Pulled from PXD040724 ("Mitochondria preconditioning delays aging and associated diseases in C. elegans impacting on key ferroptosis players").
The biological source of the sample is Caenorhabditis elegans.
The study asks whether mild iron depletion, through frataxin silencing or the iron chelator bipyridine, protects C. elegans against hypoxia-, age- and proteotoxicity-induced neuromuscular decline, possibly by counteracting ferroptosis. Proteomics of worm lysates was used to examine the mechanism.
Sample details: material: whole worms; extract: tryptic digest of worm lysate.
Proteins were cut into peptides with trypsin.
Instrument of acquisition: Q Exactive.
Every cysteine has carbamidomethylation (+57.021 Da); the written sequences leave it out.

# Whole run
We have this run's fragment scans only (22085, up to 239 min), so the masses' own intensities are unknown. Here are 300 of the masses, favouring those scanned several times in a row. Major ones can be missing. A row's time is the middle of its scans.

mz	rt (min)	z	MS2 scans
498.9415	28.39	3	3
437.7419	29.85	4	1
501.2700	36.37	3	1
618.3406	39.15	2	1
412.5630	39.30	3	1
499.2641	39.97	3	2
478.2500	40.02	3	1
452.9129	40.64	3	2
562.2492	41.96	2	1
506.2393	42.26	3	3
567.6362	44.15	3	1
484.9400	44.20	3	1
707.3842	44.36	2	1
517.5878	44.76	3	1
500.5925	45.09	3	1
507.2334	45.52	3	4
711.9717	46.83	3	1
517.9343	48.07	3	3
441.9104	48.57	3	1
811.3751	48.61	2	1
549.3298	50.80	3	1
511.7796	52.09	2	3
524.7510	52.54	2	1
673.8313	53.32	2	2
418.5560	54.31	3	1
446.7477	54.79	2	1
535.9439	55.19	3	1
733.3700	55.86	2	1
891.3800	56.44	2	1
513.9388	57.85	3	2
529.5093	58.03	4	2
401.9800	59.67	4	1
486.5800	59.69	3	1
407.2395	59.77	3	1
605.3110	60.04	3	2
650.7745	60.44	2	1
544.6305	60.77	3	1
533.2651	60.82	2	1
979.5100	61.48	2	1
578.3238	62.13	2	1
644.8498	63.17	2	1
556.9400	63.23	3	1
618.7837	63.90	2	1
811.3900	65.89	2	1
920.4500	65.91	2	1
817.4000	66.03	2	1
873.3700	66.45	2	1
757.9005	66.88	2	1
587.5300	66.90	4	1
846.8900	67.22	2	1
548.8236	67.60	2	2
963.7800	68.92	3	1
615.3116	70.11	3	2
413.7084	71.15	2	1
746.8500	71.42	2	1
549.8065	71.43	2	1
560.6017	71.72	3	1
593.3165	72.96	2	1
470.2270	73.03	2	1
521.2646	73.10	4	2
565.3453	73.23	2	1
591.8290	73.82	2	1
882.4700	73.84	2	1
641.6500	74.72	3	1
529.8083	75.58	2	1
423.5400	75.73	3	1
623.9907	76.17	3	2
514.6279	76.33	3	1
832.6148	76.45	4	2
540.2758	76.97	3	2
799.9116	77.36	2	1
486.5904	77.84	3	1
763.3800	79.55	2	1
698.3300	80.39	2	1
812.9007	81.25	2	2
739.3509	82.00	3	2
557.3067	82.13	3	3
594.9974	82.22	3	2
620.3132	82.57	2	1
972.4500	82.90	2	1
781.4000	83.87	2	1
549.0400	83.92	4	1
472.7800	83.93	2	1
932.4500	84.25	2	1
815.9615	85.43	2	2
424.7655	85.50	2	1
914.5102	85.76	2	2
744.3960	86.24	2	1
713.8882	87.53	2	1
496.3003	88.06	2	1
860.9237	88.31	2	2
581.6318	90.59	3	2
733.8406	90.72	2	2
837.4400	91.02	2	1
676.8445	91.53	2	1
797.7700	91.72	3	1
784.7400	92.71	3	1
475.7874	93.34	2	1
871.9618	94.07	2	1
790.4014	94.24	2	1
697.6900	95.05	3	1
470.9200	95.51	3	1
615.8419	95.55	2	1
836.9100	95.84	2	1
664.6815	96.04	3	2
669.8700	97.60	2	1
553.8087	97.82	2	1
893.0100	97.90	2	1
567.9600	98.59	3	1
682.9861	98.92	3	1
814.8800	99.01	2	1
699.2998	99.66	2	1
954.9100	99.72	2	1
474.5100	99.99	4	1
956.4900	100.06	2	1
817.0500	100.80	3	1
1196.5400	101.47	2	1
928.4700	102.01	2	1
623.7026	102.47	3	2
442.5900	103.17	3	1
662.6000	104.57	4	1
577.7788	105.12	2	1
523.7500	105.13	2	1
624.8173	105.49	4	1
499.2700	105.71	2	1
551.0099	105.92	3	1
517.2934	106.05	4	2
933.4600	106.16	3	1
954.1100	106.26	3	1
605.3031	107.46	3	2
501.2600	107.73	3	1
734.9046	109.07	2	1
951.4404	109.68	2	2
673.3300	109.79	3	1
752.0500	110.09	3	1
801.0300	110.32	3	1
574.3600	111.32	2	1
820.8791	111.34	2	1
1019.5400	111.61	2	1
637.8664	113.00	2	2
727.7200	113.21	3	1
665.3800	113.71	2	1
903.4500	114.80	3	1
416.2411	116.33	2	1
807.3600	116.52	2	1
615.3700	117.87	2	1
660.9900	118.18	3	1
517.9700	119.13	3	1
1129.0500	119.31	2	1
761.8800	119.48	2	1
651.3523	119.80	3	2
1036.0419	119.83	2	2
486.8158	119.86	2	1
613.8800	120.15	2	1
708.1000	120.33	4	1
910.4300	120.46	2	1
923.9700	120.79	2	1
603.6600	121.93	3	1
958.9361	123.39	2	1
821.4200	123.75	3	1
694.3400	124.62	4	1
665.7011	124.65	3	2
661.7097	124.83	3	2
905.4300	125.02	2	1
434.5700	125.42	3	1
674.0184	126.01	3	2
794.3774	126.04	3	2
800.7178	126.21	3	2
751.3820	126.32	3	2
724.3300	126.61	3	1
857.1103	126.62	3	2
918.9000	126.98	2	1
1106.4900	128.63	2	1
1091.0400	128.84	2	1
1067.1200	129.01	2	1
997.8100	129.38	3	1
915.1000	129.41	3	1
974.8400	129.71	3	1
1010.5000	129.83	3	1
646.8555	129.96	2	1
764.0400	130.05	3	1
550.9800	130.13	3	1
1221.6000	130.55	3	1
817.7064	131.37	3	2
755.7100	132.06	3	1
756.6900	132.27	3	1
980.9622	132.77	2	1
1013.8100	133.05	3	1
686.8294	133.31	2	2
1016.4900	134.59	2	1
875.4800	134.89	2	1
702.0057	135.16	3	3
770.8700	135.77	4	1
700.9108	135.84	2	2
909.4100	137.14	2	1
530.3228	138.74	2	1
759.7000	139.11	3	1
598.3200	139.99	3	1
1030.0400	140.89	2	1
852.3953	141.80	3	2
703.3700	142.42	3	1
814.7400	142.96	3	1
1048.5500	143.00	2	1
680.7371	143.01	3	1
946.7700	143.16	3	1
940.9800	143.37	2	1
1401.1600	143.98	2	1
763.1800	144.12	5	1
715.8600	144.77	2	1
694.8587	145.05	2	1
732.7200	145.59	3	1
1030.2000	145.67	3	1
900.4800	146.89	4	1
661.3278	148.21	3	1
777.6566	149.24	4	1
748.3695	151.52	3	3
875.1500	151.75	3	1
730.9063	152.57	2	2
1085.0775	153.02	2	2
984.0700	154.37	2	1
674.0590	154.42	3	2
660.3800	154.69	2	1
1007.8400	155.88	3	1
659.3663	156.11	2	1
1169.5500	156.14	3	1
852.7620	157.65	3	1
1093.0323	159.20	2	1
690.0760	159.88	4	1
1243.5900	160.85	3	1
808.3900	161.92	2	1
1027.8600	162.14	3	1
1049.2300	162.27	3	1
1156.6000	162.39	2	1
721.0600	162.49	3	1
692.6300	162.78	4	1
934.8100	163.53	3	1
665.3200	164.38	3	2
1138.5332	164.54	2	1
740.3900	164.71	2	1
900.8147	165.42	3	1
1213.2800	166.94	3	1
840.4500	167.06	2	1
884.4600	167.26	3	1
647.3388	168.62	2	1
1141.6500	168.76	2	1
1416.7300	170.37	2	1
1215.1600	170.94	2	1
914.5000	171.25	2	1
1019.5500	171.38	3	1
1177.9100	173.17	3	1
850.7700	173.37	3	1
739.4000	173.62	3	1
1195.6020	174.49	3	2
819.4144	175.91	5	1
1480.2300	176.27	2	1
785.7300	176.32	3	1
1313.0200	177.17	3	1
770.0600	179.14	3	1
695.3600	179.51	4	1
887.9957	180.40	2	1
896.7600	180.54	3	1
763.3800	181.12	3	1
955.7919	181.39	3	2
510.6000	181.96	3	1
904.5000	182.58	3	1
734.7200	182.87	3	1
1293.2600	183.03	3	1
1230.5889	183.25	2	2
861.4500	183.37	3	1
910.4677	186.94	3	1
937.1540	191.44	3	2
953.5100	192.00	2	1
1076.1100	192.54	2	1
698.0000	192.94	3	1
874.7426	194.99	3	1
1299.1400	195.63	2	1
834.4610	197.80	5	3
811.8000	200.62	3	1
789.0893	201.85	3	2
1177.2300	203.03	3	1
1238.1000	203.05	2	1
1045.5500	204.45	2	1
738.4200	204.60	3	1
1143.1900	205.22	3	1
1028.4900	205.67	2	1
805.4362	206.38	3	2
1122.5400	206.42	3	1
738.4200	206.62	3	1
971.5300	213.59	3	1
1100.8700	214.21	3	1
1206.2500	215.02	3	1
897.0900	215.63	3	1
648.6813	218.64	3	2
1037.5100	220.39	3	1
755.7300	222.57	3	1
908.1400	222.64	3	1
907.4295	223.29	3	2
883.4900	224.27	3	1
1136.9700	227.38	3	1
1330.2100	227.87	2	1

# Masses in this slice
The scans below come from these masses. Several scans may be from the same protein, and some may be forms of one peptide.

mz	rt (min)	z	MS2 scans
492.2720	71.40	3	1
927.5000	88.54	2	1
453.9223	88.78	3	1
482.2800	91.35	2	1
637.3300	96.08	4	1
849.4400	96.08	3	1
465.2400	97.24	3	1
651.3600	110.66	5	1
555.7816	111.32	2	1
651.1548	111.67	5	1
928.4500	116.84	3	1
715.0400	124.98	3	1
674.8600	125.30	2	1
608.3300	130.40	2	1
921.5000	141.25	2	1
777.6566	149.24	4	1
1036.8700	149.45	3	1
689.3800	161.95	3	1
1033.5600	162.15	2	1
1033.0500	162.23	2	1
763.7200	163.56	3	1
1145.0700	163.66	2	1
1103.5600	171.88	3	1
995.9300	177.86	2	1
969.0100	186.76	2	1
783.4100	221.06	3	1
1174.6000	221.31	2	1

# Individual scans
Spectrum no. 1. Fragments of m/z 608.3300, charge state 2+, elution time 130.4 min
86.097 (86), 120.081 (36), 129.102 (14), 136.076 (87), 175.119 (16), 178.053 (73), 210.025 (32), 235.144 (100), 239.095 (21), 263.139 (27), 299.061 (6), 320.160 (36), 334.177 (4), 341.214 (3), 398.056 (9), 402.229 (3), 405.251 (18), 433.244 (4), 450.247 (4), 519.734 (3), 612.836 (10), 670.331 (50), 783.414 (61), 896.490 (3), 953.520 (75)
Assignment: YVGILGYFQR (confidence 99%)
Fragment matches: 235.144: a2, 136.076: Y immonium, 86.097: L/I immonium, 953.520: y8, 783.414: y6, 670.331: y5, 320.160: b3, 120.081: F immonium, 263.139: b2, 405.251: a4, 175.119: y1, 334.177: int LGY, 450.247: y3, 433.244: b4

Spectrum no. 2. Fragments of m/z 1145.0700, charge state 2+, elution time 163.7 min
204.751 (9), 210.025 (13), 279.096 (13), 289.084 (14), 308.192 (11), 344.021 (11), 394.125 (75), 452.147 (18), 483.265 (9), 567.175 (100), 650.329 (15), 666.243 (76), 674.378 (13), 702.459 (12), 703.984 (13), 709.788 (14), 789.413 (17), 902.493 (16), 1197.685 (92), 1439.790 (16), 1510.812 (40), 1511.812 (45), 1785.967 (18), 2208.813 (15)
Assignment: (+42.01)-MDYDVIANQPVVIDNGSGVIK (confidence 99%)
Fragment matches: 567.175: b4, 1197.685: y12, 666.243: b5, 394.125: int DYD, 1511.812: y15+i, 1510.812: y15, 452.147: b3, 789.413: y8, 1439.790: y14, 902.493: y9, 289.084: b2, 674.378: y7, 279.096: int DY

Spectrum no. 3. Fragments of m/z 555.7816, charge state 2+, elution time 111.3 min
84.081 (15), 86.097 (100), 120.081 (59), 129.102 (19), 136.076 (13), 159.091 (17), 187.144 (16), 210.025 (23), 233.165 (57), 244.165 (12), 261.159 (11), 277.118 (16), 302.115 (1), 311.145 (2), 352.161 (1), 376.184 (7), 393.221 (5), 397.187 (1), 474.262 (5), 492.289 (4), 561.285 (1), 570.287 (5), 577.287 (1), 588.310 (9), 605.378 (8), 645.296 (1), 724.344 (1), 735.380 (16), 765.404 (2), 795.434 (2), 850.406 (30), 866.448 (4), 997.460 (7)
Assignment: LFDFNGLER (confidence 99%)
Fragment matches: 86.097: L/I immonium, 120.081: F immonium, 233.165: a2, 850.406: y7, 735.380: y6, 261.159: b2, 588.310: y5, 376.184: b3, 997.460: y8, 474.262: y4

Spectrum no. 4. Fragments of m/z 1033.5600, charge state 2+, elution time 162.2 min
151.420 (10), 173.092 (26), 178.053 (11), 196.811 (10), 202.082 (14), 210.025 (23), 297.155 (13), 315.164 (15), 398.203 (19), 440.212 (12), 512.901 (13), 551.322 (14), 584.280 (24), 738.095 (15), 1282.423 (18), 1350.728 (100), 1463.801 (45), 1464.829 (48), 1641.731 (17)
Assignment: NSLTWIGGSIVASLDTFRK with an M+1 precursor (confidence 90%)
Fragment matches: 1350.728: y13, 1463.801: y14, 584.280: b5-H2O, 398.203: b4-H2O, 315.164: b3, 551.322: y4, 202.082: b2, 297.155: b3-H2O

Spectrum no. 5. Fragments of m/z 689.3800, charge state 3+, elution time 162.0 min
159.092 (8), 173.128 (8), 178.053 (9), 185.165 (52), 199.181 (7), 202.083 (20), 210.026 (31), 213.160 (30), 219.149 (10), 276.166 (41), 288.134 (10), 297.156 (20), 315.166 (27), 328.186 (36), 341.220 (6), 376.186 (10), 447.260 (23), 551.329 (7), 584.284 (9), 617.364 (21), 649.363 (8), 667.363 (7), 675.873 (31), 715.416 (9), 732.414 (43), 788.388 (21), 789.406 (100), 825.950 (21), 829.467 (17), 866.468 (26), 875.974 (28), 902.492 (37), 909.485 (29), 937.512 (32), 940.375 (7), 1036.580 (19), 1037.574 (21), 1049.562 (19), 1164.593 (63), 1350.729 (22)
Assignment: NSLTWIGGSIVASLDTFRK with an M+1 precursor (confidence 90%)
Fragment matches: 732.414: y14^2, 276.166: y4^2, 937.512: y8, 675.873: y13^2, 875.974: y16^2, 315.166: b3, 866.468: y7, 1350.729: y13, 202.083: b2, 297.156: b3-H2O, 1036.580: y9, 584.284: b5-H2O, 159.092: W immonium, 551.329: y4, 667.363: y13-NH3^2

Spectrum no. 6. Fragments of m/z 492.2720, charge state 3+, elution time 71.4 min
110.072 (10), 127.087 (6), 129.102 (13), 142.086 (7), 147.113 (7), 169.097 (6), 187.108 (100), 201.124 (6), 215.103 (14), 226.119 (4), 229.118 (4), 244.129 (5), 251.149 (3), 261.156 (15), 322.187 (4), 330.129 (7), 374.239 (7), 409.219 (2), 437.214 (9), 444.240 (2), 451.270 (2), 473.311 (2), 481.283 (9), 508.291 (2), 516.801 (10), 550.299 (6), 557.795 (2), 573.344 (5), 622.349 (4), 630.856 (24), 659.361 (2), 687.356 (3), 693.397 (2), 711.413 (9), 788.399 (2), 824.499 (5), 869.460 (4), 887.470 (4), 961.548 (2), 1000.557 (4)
Assignment: DVDLAHIHTVINK (confidence 99%)
Fragment matches: 187.108: a2, 630.856: y11^2, 261.156: y2, 215.103: b2, 129.102: y1-H2O, 110.072: H immonium, 516.801: y9^2, 437.214: int DLAH, 711.413: y6, 481.283: y8^2, 147.113: y1, 330.129: b3, 374.239: y3, 201.124: int TV, 824.499: y7, 573.344: y10^2, 244.129: y2-NH3, 229.118: int DL, 322.187: int LAH, 622.349: y11-NH3^2, 251.149: int HI, 508.291: y9-NH3^2, 473.311: y4

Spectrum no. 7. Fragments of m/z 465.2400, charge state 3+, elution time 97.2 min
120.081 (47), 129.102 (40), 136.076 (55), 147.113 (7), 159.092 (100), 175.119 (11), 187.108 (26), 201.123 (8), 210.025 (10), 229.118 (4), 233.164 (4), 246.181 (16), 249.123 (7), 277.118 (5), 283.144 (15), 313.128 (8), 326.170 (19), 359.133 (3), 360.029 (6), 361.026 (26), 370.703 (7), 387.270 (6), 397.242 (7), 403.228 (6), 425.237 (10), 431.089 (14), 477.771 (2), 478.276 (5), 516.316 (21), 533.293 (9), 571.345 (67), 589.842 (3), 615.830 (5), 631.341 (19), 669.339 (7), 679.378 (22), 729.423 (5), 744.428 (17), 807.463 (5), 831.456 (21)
Assignment: YFEFKYEIVR (confidence 90%)
Fragment matches: 136.076: Y immonium, 120.081: F immonium, 679.378: y5, 516.316: y4, 283.144: a2, 175.119: y1, 533.293: y8-H2O^2, 387.270: y3, 615.830: y9^2, 807.463: y6, 477.771: y7^2

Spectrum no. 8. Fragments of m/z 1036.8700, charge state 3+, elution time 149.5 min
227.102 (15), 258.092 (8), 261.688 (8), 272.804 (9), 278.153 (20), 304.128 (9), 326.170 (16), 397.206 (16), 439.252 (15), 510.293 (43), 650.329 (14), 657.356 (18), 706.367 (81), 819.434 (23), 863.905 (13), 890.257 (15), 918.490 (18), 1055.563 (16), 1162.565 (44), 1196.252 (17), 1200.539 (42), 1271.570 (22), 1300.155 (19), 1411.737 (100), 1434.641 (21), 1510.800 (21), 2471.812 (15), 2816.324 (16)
Assignment: APEVLFKPDLIGTEWPGMAHVVNQSIMK with an M+1 precursor (confidence 90%)
Fragment matches: 1411.737: y13, 706.367: y13^2, 510.293: b5, 819.434: y7, 1510.800: b14, 278.153: y2, 657.356: b6, 918.490: y8, 397.206: b4, 1055.563: y9, 326.170: int PEV, 227.102: int PE, 439.252: int PEVL

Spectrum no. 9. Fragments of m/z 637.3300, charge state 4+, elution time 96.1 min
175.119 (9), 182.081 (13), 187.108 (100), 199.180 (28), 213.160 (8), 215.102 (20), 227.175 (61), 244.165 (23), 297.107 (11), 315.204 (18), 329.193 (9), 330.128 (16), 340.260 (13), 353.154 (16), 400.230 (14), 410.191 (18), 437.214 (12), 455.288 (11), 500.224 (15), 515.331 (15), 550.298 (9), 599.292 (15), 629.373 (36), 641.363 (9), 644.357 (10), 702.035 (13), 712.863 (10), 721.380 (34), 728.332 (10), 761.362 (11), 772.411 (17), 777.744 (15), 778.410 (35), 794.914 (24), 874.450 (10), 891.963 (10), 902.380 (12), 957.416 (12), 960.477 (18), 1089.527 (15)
Assignment: DVDLAHIHTVINKEGQMTIDAPK with an M+1 precursor (confidence 65%) / DVDLAHIHTVIN(+0.98)KEGQMTIDAPK (confidence 15%) / none of these (confidence 20%)
The 1 Da shift has two readings: isotope or deamidation.
Fragment matches (first sequence): 187.108: a2, 244.165: y2, 215.102: b2, 960.477: y9, 315.204: y3, 772.411: y14^2, 330.128: b3, 777.744: y21^3, 1089.527: y10, 437.214: int DLAH, 644.357: y6

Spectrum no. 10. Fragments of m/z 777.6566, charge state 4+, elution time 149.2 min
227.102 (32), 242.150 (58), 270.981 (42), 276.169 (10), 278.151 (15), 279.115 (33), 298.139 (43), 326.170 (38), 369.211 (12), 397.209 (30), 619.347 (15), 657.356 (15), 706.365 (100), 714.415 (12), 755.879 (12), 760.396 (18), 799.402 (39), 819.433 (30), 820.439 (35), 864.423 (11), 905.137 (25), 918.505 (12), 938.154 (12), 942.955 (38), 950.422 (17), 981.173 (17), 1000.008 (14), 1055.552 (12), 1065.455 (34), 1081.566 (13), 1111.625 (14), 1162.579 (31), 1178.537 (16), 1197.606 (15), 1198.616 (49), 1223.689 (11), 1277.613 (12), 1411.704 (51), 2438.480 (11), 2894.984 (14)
Assignment: APEVLFKPDLIGTEWPGMAHVVNQSIMK (confidence 90%)
Fragment matches: 706.365: y13^2, 1411.704: y13, 298.139: b3, 799.402: y14^2, 326.170: int PEV, 942.955: y17^2, 397.209: b4, 819.433: y7, 657.356: b6, 278.151: y2, 369.211: a4, 714.415: int PEVLFK, 918.505: y8, 1055.552: y9, 1223.689: b11

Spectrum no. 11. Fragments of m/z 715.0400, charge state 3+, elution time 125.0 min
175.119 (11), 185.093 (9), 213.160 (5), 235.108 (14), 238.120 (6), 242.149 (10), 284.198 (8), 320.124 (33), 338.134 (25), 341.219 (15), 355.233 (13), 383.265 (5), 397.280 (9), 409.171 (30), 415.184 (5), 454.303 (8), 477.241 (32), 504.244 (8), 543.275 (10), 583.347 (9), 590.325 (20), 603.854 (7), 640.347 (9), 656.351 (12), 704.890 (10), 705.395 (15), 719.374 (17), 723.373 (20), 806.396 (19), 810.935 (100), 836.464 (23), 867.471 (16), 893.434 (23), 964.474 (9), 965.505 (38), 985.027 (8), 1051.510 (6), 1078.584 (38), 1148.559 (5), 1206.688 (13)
Assignment: SSYALPDTTKIEISNSLFR with an M+1 precursor (confidence 99%)
Fragment matches: 810.935: y14^2, 965.505: y8, 1078.584: y9, 320.124: b3-H2O, 409.171: b4, 338.134: b3, 836.464: y7, 723.373: y6, 867.471: y15^2, 705.395: y12^2+i, 235.108: int YA, 1206.688: y10, 175.119: y1, 543.275: int PDTTK, 704.890: y12^2, 504.244: b5-H2O, 603.854: y10^2, 415.184: int PDTT

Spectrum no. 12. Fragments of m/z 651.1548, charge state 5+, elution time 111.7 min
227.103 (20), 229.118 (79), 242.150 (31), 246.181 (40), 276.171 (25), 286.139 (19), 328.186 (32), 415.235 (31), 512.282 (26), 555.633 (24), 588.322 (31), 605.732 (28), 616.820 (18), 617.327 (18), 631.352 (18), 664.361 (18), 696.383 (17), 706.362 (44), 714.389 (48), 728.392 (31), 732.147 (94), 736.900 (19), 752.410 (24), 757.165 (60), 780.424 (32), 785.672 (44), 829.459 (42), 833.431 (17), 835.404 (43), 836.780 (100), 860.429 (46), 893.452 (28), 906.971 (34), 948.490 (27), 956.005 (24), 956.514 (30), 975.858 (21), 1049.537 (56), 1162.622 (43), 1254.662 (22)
Assignment: LDVAAFKPEELKVNLEGHVLTIEGHHEVK (confidence 90%)
Fragment matches: 229.118: b2, 1049.537: y9, 706.362: y6, 1162.622: y10, 835.404: y7, 246.181: y2, 328.186: b3, 728.392: y13^2, 242.150: int VAA, 956.514: y17^2+i, 948.490: y8, 512.282: y4, 956.005: y17^2, 286.139: int DVA, 617.327: b6, 631.352: y11^2, 664.361: b18^3

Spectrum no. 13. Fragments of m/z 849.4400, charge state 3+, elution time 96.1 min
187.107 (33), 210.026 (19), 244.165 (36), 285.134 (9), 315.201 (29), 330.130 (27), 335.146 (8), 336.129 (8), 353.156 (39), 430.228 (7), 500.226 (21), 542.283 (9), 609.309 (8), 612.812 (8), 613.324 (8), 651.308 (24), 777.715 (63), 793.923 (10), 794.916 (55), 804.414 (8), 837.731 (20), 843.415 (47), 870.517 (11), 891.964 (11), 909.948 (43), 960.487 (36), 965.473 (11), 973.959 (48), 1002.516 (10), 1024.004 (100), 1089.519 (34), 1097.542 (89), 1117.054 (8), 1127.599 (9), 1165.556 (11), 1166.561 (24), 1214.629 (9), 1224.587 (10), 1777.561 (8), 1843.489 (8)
Assignment: DVDLAHIHTVINKEGQMTIDAPK with an M+1 precursor (confidence 45%) / DVDLAHIHTVIN(+0.98)KEGQMTIDAPK (confidence 40%)
The 1 Da shift has two readings: isotope or deamidation.
Fragment matches (first sequence): 960.487: y9, 244.165: y2, 1089.519: y10, 187.107: a2, 315.201: y3, 330.130: b3, 651.308: b6, 542.283: b10-H2O^2, 1214.629: b11, 609.309: y11^2, 430.228: y4

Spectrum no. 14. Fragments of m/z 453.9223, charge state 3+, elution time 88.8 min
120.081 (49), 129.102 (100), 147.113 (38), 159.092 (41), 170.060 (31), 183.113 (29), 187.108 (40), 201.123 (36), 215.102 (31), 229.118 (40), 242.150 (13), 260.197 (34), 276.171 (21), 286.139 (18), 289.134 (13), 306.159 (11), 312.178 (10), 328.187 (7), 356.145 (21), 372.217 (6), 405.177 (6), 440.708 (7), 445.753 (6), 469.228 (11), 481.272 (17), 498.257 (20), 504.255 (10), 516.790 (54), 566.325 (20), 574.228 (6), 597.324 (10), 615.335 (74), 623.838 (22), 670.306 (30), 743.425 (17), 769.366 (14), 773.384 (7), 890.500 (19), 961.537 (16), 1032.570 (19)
Assignment: LDVAAFKPEELK (confidence 99%)
Fragment matches: 129.102: y1-H2O, 615.335: y5, 516.790: y9^2, 120.081: F immonium, 187.108: int DV-CO, 229.118: b2, 147.113: y1, 201.123: a2, 260.197: y2, 215.102: int DV, 623.838: y11^2, 276.171: int FK, 356.145: int PEE, 566.325: y10^2, 890.500: y7, 1032.570: y9, 286.139: int DVA, 481.272: y8^2, 743.425: y6, 961.537: y8, 242.150: int VAA, 469.228: int PEEL, 597.324: y5-H2O, 328.187: b3, 445.753: y7^2, 372.217: y6^2

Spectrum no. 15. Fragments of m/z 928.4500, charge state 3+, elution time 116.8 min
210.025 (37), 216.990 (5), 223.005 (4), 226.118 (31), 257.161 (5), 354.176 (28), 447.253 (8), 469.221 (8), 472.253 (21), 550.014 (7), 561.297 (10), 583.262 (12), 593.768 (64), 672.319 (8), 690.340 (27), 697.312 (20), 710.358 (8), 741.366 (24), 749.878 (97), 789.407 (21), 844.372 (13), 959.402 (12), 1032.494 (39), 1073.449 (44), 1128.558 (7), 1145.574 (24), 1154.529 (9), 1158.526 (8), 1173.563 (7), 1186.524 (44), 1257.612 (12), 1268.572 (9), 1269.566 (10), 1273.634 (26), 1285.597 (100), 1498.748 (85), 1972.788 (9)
Assignment: HSMLNNFN(+0.98)NIVPQQLNEVENTAQK (confidence 95%)
Fragment matches: 1285.597: b11, 749.878: y13^2, 1498.748: y13, 593.768: b10^2, 1186.524: b10, 1073.449: b9, 1032.494: y9, 226.118: int PQ, 354.176: int PQQ, 690.340: y6, 1273.634: y11, 1145.574: y10, 741.366: y13-NH3^2, 789.407: y7, 697.312: b6, 844.372: b7, 959.402: b8, 583.262: b5, 1269.566: b11-NH3+i, 561.297: y5, 1268.572: b11-NH3, 447.253: y4, 469.221: b4, 1158.526: a10, 1128.558: y10-NH3, 257.161: y2-H2O

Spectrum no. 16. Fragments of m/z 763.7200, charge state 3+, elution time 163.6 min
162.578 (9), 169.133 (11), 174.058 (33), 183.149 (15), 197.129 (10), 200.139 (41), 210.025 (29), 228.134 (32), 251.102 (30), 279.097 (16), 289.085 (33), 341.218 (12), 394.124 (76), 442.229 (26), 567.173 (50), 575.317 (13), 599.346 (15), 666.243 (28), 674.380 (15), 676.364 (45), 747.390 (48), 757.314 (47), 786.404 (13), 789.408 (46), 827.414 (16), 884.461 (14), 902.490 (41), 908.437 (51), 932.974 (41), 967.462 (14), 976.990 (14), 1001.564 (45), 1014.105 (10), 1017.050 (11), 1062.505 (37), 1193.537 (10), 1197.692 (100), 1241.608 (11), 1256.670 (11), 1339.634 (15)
Same neutral mass as scan 2, at another charge and at about the same time. Recurring here: scan 2's b2, b4, b5, y7, y8, y9 and y12.
Assignment: (+42.01)-MDYDVIANQPVVIDNGSGVIK (confidence 90%)
Fragment matches: 1197.692: y12, 394.124: int DYD, 567.173: b4, 747.390: y15-NH3^2, 789.408: y8, 1001.564: y10, 902.490: y9, 174.058: b1, 289.085: b2, 251.102: int DY-CO, 666.243: b5, 442.229: int VIDN, 279.097: int DY, 599.346: y12^2, 674.380: y7, 169.133: int PV-CO, 197.129: int PV

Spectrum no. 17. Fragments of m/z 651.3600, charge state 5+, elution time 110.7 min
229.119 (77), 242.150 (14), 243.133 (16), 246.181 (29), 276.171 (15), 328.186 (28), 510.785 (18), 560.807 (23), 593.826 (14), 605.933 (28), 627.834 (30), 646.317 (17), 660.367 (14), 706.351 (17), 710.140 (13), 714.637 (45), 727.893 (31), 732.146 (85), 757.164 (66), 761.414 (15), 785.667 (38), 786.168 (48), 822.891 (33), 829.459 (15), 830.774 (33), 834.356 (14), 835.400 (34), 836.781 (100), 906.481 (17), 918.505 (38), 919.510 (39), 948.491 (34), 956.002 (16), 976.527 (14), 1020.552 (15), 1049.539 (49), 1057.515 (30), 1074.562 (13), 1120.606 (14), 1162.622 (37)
Assignment: LDVAAFKPEELKVNLEGHVLTIEGHHEVK with an M+1 precursor (confidence 85%) / none of these (confidence 15%)
Fragment matches: 229.119: b2, 1049.539: y9, 918.505: b17-H2O^2, 1162.622: y10, 835.400: y7, 948.491: y8, 246.181: y2, 328.186: b3, 906.481: y16^2, 956.002: y17^2, 242.150: int VAA

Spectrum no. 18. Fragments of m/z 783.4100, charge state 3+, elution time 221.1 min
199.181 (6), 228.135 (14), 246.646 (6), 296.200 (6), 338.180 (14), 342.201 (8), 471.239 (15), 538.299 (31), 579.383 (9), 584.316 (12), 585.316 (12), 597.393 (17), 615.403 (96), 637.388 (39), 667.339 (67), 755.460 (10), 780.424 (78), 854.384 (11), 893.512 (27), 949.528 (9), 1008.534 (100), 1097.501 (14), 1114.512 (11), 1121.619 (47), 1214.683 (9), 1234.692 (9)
Assignment: INWAVTDGQELIDIIETVYR (confidence 99%)
Fragment matches: 1008.534: y8, 780.424: y6, 667.339: y5, 1121.619: y9, 538.299: y4, 893.512: y7, 228.135: b2, 338.180: y2, 1097.501: b10-NH3, 584.316: b5, 1114.512: b10, 1234.692: y10, 342.201: int LID

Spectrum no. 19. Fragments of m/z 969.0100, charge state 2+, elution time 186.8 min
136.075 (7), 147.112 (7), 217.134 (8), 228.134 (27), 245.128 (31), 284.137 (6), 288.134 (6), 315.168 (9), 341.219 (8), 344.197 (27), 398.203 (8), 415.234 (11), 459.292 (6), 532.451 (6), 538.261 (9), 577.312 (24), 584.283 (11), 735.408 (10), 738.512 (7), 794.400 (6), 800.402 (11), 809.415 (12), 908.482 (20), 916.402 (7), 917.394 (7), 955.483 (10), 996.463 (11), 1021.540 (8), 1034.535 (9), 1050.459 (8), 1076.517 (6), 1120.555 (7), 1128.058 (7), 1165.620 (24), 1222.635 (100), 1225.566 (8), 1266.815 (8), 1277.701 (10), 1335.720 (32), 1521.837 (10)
Assignment: NSLTWIGGSIVASLDTFR (confidence 85%) / none of these (confidence 15%)
Fragment matches: 1222.635: y12, 1335.720: y13, 228.134: int IGG, 1165.620: y11, 908.482: y8, 809.415: y7, 584.283: b5-H2O, 315.168: b3, 538.261: y4, 398.203: b4-H2O, 288.134: int TW

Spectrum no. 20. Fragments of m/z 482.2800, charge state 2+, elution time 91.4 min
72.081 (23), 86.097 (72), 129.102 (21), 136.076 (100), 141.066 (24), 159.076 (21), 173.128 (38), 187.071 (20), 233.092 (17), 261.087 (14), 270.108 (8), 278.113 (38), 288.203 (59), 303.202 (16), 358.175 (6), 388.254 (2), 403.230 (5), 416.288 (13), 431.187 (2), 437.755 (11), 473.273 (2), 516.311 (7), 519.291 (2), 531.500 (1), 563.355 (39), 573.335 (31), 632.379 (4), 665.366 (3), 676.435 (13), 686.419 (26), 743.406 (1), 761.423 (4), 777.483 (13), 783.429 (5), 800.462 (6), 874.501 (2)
Assignment: ADTLFLGVK (confidence 99%)
Fragment matches: 86.097: L/I immonium, 563.355: y5, 72.081: V immonium, 129.102: y1-H2O, 159.076: a2, 187.071: b2, 303.202: y3, 777.483: y7, 676.435: y6, 416.288: y4, 437.755: y8-H2O^2, 270.108: b3-H2O, 874.501: y8-H2O, 473.273: prec-H2O^2
Looks chimeric with: YNLGLDIR [z=2] - 278.113: b2, 288.203: y2, 403.230: y3, 516.311: y4, 573.335: y5, 686.419: y6, 800.462: y7

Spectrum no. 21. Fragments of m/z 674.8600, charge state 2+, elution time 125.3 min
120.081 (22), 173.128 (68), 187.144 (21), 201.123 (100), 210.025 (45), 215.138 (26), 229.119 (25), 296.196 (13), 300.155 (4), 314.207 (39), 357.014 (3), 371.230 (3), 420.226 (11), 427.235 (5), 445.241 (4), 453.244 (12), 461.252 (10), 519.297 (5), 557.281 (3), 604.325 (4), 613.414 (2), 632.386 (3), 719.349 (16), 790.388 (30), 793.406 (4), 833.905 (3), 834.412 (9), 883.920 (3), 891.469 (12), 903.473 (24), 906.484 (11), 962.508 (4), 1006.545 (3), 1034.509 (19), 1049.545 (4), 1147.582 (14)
Assignment: TVLMLADQMIGR with an M+1 precursor (confidence 90%)
Fragment matches: 201.123: b2, 173.128: a2, 314.207: b3, 790.388: y7, 903.473: y8, 1034.509: y9, 719.349: y6, 1147.582: y10, 296.196: b3-H2O, 427.235: b4-H2O, 604.325: y5, 445.241: b4
Looks chimeric with: DIASAVCLVCIK [z=2] - 229.119: b2, 300.155: b3, 420.226: y3, 519.297: y4, 1049.545: y9

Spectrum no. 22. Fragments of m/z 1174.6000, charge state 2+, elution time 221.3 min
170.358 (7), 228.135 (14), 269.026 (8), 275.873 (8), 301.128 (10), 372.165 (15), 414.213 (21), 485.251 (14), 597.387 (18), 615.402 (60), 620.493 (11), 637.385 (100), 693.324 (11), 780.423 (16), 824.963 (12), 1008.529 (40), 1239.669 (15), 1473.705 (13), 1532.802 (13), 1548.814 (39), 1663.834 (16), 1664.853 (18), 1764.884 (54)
The same neutral mass as scan 18, in a different charge state and at about the same time. Recurring here: that scan's b2, y6 and y8.
Assignment: INWAVTDGQELIDIIETVYR (confidence 90%)
Fragment matches: 1764.884: y15, 1008.529: y8, 1548.814: y13, 414.213: b3, 1664.853: b15-NH3, 1663.834: y14, 780.423: y6, 372.165: int NWA, 228.135: b2, 485.251: b4, 301.128: int NW

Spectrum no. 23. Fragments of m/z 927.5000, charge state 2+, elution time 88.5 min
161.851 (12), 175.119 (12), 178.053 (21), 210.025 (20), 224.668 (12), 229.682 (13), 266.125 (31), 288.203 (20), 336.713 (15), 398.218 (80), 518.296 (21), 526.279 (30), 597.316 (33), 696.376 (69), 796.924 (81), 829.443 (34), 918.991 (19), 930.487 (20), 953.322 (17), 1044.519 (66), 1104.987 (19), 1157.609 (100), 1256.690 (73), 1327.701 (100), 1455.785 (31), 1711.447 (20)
Assignment: unidentified

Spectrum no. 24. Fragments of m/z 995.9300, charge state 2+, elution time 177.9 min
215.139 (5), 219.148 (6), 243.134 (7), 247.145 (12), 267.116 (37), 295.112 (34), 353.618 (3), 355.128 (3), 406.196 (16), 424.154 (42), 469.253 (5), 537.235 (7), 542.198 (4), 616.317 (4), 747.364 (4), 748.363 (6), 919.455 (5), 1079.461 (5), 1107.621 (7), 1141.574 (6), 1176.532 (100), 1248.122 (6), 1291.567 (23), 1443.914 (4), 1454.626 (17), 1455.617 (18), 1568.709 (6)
Assignment: MYELYDPCTAMFFFR (confidence 99%)
Fragment matches: 1176.532: y9, 424.154: b3, 267.116: a2, 295.112: b2, 1291.567: y10, 1454.626: y11, 406.196: int YEL, 243.134: int EL, 537.235: b4, 215.139: int EL-CO, 469.253: y3, 919.455: y7, 1079.461: y8, 616.317: y4, 747.364: y5

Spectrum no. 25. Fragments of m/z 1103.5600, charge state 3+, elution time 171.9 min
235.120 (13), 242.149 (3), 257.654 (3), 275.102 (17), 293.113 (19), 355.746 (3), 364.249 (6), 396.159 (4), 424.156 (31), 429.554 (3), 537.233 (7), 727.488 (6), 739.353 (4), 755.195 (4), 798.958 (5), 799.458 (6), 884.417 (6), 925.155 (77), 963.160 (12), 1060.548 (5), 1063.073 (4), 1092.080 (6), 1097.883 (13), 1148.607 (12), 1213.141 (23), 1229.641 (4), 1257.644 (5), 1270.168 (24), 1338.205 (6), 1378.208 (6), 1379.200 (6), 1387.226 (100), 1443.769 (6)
Assignment: (+42.01)-SYMLPHLENGWQVDQAILAEEDRVVVVR (confidence 90%)
Fragment matches: 424.156: b3, 1213.141: y21^2, 293.113: b2, 275.102: b2-H2O, 1097.883: prec-NH3^3, 1148.607: y20^2, 537.233: b4, 1338.205: y23^2, 1378.208: y24-NH3^2, 799.458: y14^2+i, 884.417: b7, 364.249: y6^2, 727.488: y6, 798.958: y14^2, 1060.548: y27^3, 1063.073: y18^2, 396.159: a3

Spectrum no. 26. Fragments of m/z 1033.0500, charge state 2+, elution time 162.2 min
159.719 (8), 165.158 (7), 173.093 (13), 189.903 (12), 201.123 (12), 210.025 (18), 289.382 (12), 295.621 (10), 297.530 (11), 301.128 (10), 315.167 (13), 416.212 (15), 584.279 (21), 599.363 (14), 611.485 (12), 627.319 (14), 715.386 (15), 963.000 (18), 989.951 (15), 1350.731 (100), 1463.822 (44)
Relative to scan 19, this peptide measures about 128.08 Da heavier. The peaks in common include that scan's b3. Moved by the same mass: scan 19's y12 to 1350.731 (y13 here), y13 to 1463.822 (y14 here).
Assignment: NSLTWIGGSIVASLDTFRK (confidence 60%) / none of these (confidence 40%)
Fragment matches: 1350.731: y13, 1463.822: y14, 584.279: b5-H2O, 416.212: b4, 715.386: b6, 315.167: b3, 201.123: int SL

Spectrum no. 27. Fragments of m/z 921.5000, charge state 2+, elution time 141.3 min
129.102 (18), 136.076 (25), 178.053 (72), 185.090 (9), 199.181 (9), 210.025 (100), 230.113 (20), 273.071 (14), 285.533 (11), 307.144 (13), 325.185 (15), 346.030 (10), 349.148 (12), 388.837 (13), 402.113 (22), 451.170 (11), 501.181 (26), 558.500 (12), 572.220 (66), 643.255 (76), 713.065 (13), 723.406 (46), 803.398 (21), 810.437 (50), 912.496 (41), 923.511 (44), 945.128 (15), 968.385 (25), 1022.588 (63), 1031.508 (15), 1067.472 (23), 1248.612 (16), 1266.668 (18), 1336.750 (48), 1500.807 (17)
Assignment: QTLYSNIVLSGGTTLFK (confidence 90%)
Fragment matches: 1022.588: y10, 810.437: y8, 1336.750: y13, 723.406: y7, 923.511: y9, 912.496: prec-H2O^2, 136.076: Y immonium, 803.398: b7-NH3, 230.113: b2, 129.102: y1-H2O, 325.185: b3-H2O

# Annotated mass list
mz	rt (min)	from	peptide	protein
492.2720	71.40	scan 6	DVDLAHIHTVINK	sip-1
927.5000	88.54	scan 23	not assigned	-
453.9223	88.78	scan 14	LDVAAFKPEELK	sip-1
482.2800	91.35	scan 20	ADTLFLGVK	PAW domain-containing protein (A0A0K3ASH9)
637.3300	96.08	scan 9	DVDLAHIHTVINKEGQMTIDAPK with an M+1 precursor (uncertain)	sip-1, if the peptide is right
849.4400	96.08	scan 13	DVDLAHIHTVINKEGQMTIDAPK with an M+1 precursor (uncertain)	sip-1
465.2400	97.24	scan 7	YFEFKYEIVR	PAW domain-containing protein (A0A0K3ASH9)
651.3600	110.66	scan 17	LDVAAFKPEELKVNLEGHVLTIEGHHEVK with an M+1 precursor	sip-1
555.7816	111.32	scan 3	LFDFNGLER	PAW domain-containing protein (A0A0K3ASH9)
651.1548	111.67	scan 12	LDVAAFKPEELKVNLEGHVLTIEGHHEVK	sip-1
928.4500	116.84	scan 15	HSMLNNFN(+0.98)NIVPQQLNEVENTAQK	sip-1
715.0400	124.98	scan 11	SSYALPDTTKIEISNSLFR with an M+1 precursor	arp-1
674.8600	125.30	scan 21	TVLMLADQMIGR with an M+1 precursor	-
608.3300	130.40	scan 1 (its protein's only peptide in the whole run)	YVGILGYFQR	spp-10 (rests on one peptide)
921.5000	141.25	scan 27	QTLYSNIVLSGGTTLFK	arp-1
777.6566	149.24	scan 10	APEVLFKPDLIGTEWPGMAHVVNQSIMK	arp-1
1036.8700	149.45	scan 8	APEVLFKPDLIGTEWPGMAHVVNQSIMK with an M+1 precursor	arp-1
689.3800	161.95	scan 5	NSLTWIGGSIVASLDTFRK with an M+1 precursor	arp-1
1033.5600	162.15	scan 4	NSLTWIGGSIVASLDTFRK with an M+1 precursor	arp-1
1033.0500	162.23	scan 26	NSLTWIGGSIVASLDTFRK (uncertain)	arp-1, if the peptide is right
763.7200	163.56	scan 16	(+42.01)-MDYDVIANQPVVIDNGSGVIK	arp-1
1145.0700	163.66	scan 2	(+42.01)-MDYDVIANQPVVIDNGSGVIK	arp-1
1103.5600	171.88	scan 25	(+42.01)-SYMLPHLENGWQVDQAILAEEDRVVVVR	dib-1
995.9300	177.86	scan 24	MYELYDPCTAMFFFR	dib-1
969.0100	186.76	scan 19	NSLTWIGGSIVASLDTFR	arp-1
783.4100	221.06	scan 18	INWAVTDGQELIDIIETVYR	dib-1
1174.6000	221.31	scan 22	INWAVTDGQELIDIIETVYR	dib-1

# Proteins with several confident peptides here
- Scans 2, 4, 5, 8, 10, 11, 16, 19 and 27: 6 peptides of Actin (arp-1, Q9NA98). These scans cover residues 1-21, 237-283, 290-306 and 335-353 of its 374 residues. Scan 26 may belong here too.
- Scans 3, 7 and 20: 3 peptides of PAW domain-containing protein (CELE_Y50D4B.4, A0A0K3ASH9). These scans cover residues 88-97, 201-209 and 295-303 of its 791 residues.
- Scans 6, 12, 13, 14, 15 and 17: 5 peptides of Stress-induced protein 1 (sip-1, Q20363). These scans cover residues 29-52, 57-85 and 104-126 of its 159 residues. Scan 9 may belong here too.
- Scans 18, 22, 24 and 25: 3 peptides of Thioredoxin-like protein (dib-1, L8E6I4). These scans cover residues 2-29, 72-86 and 102-121 of its 142 residues.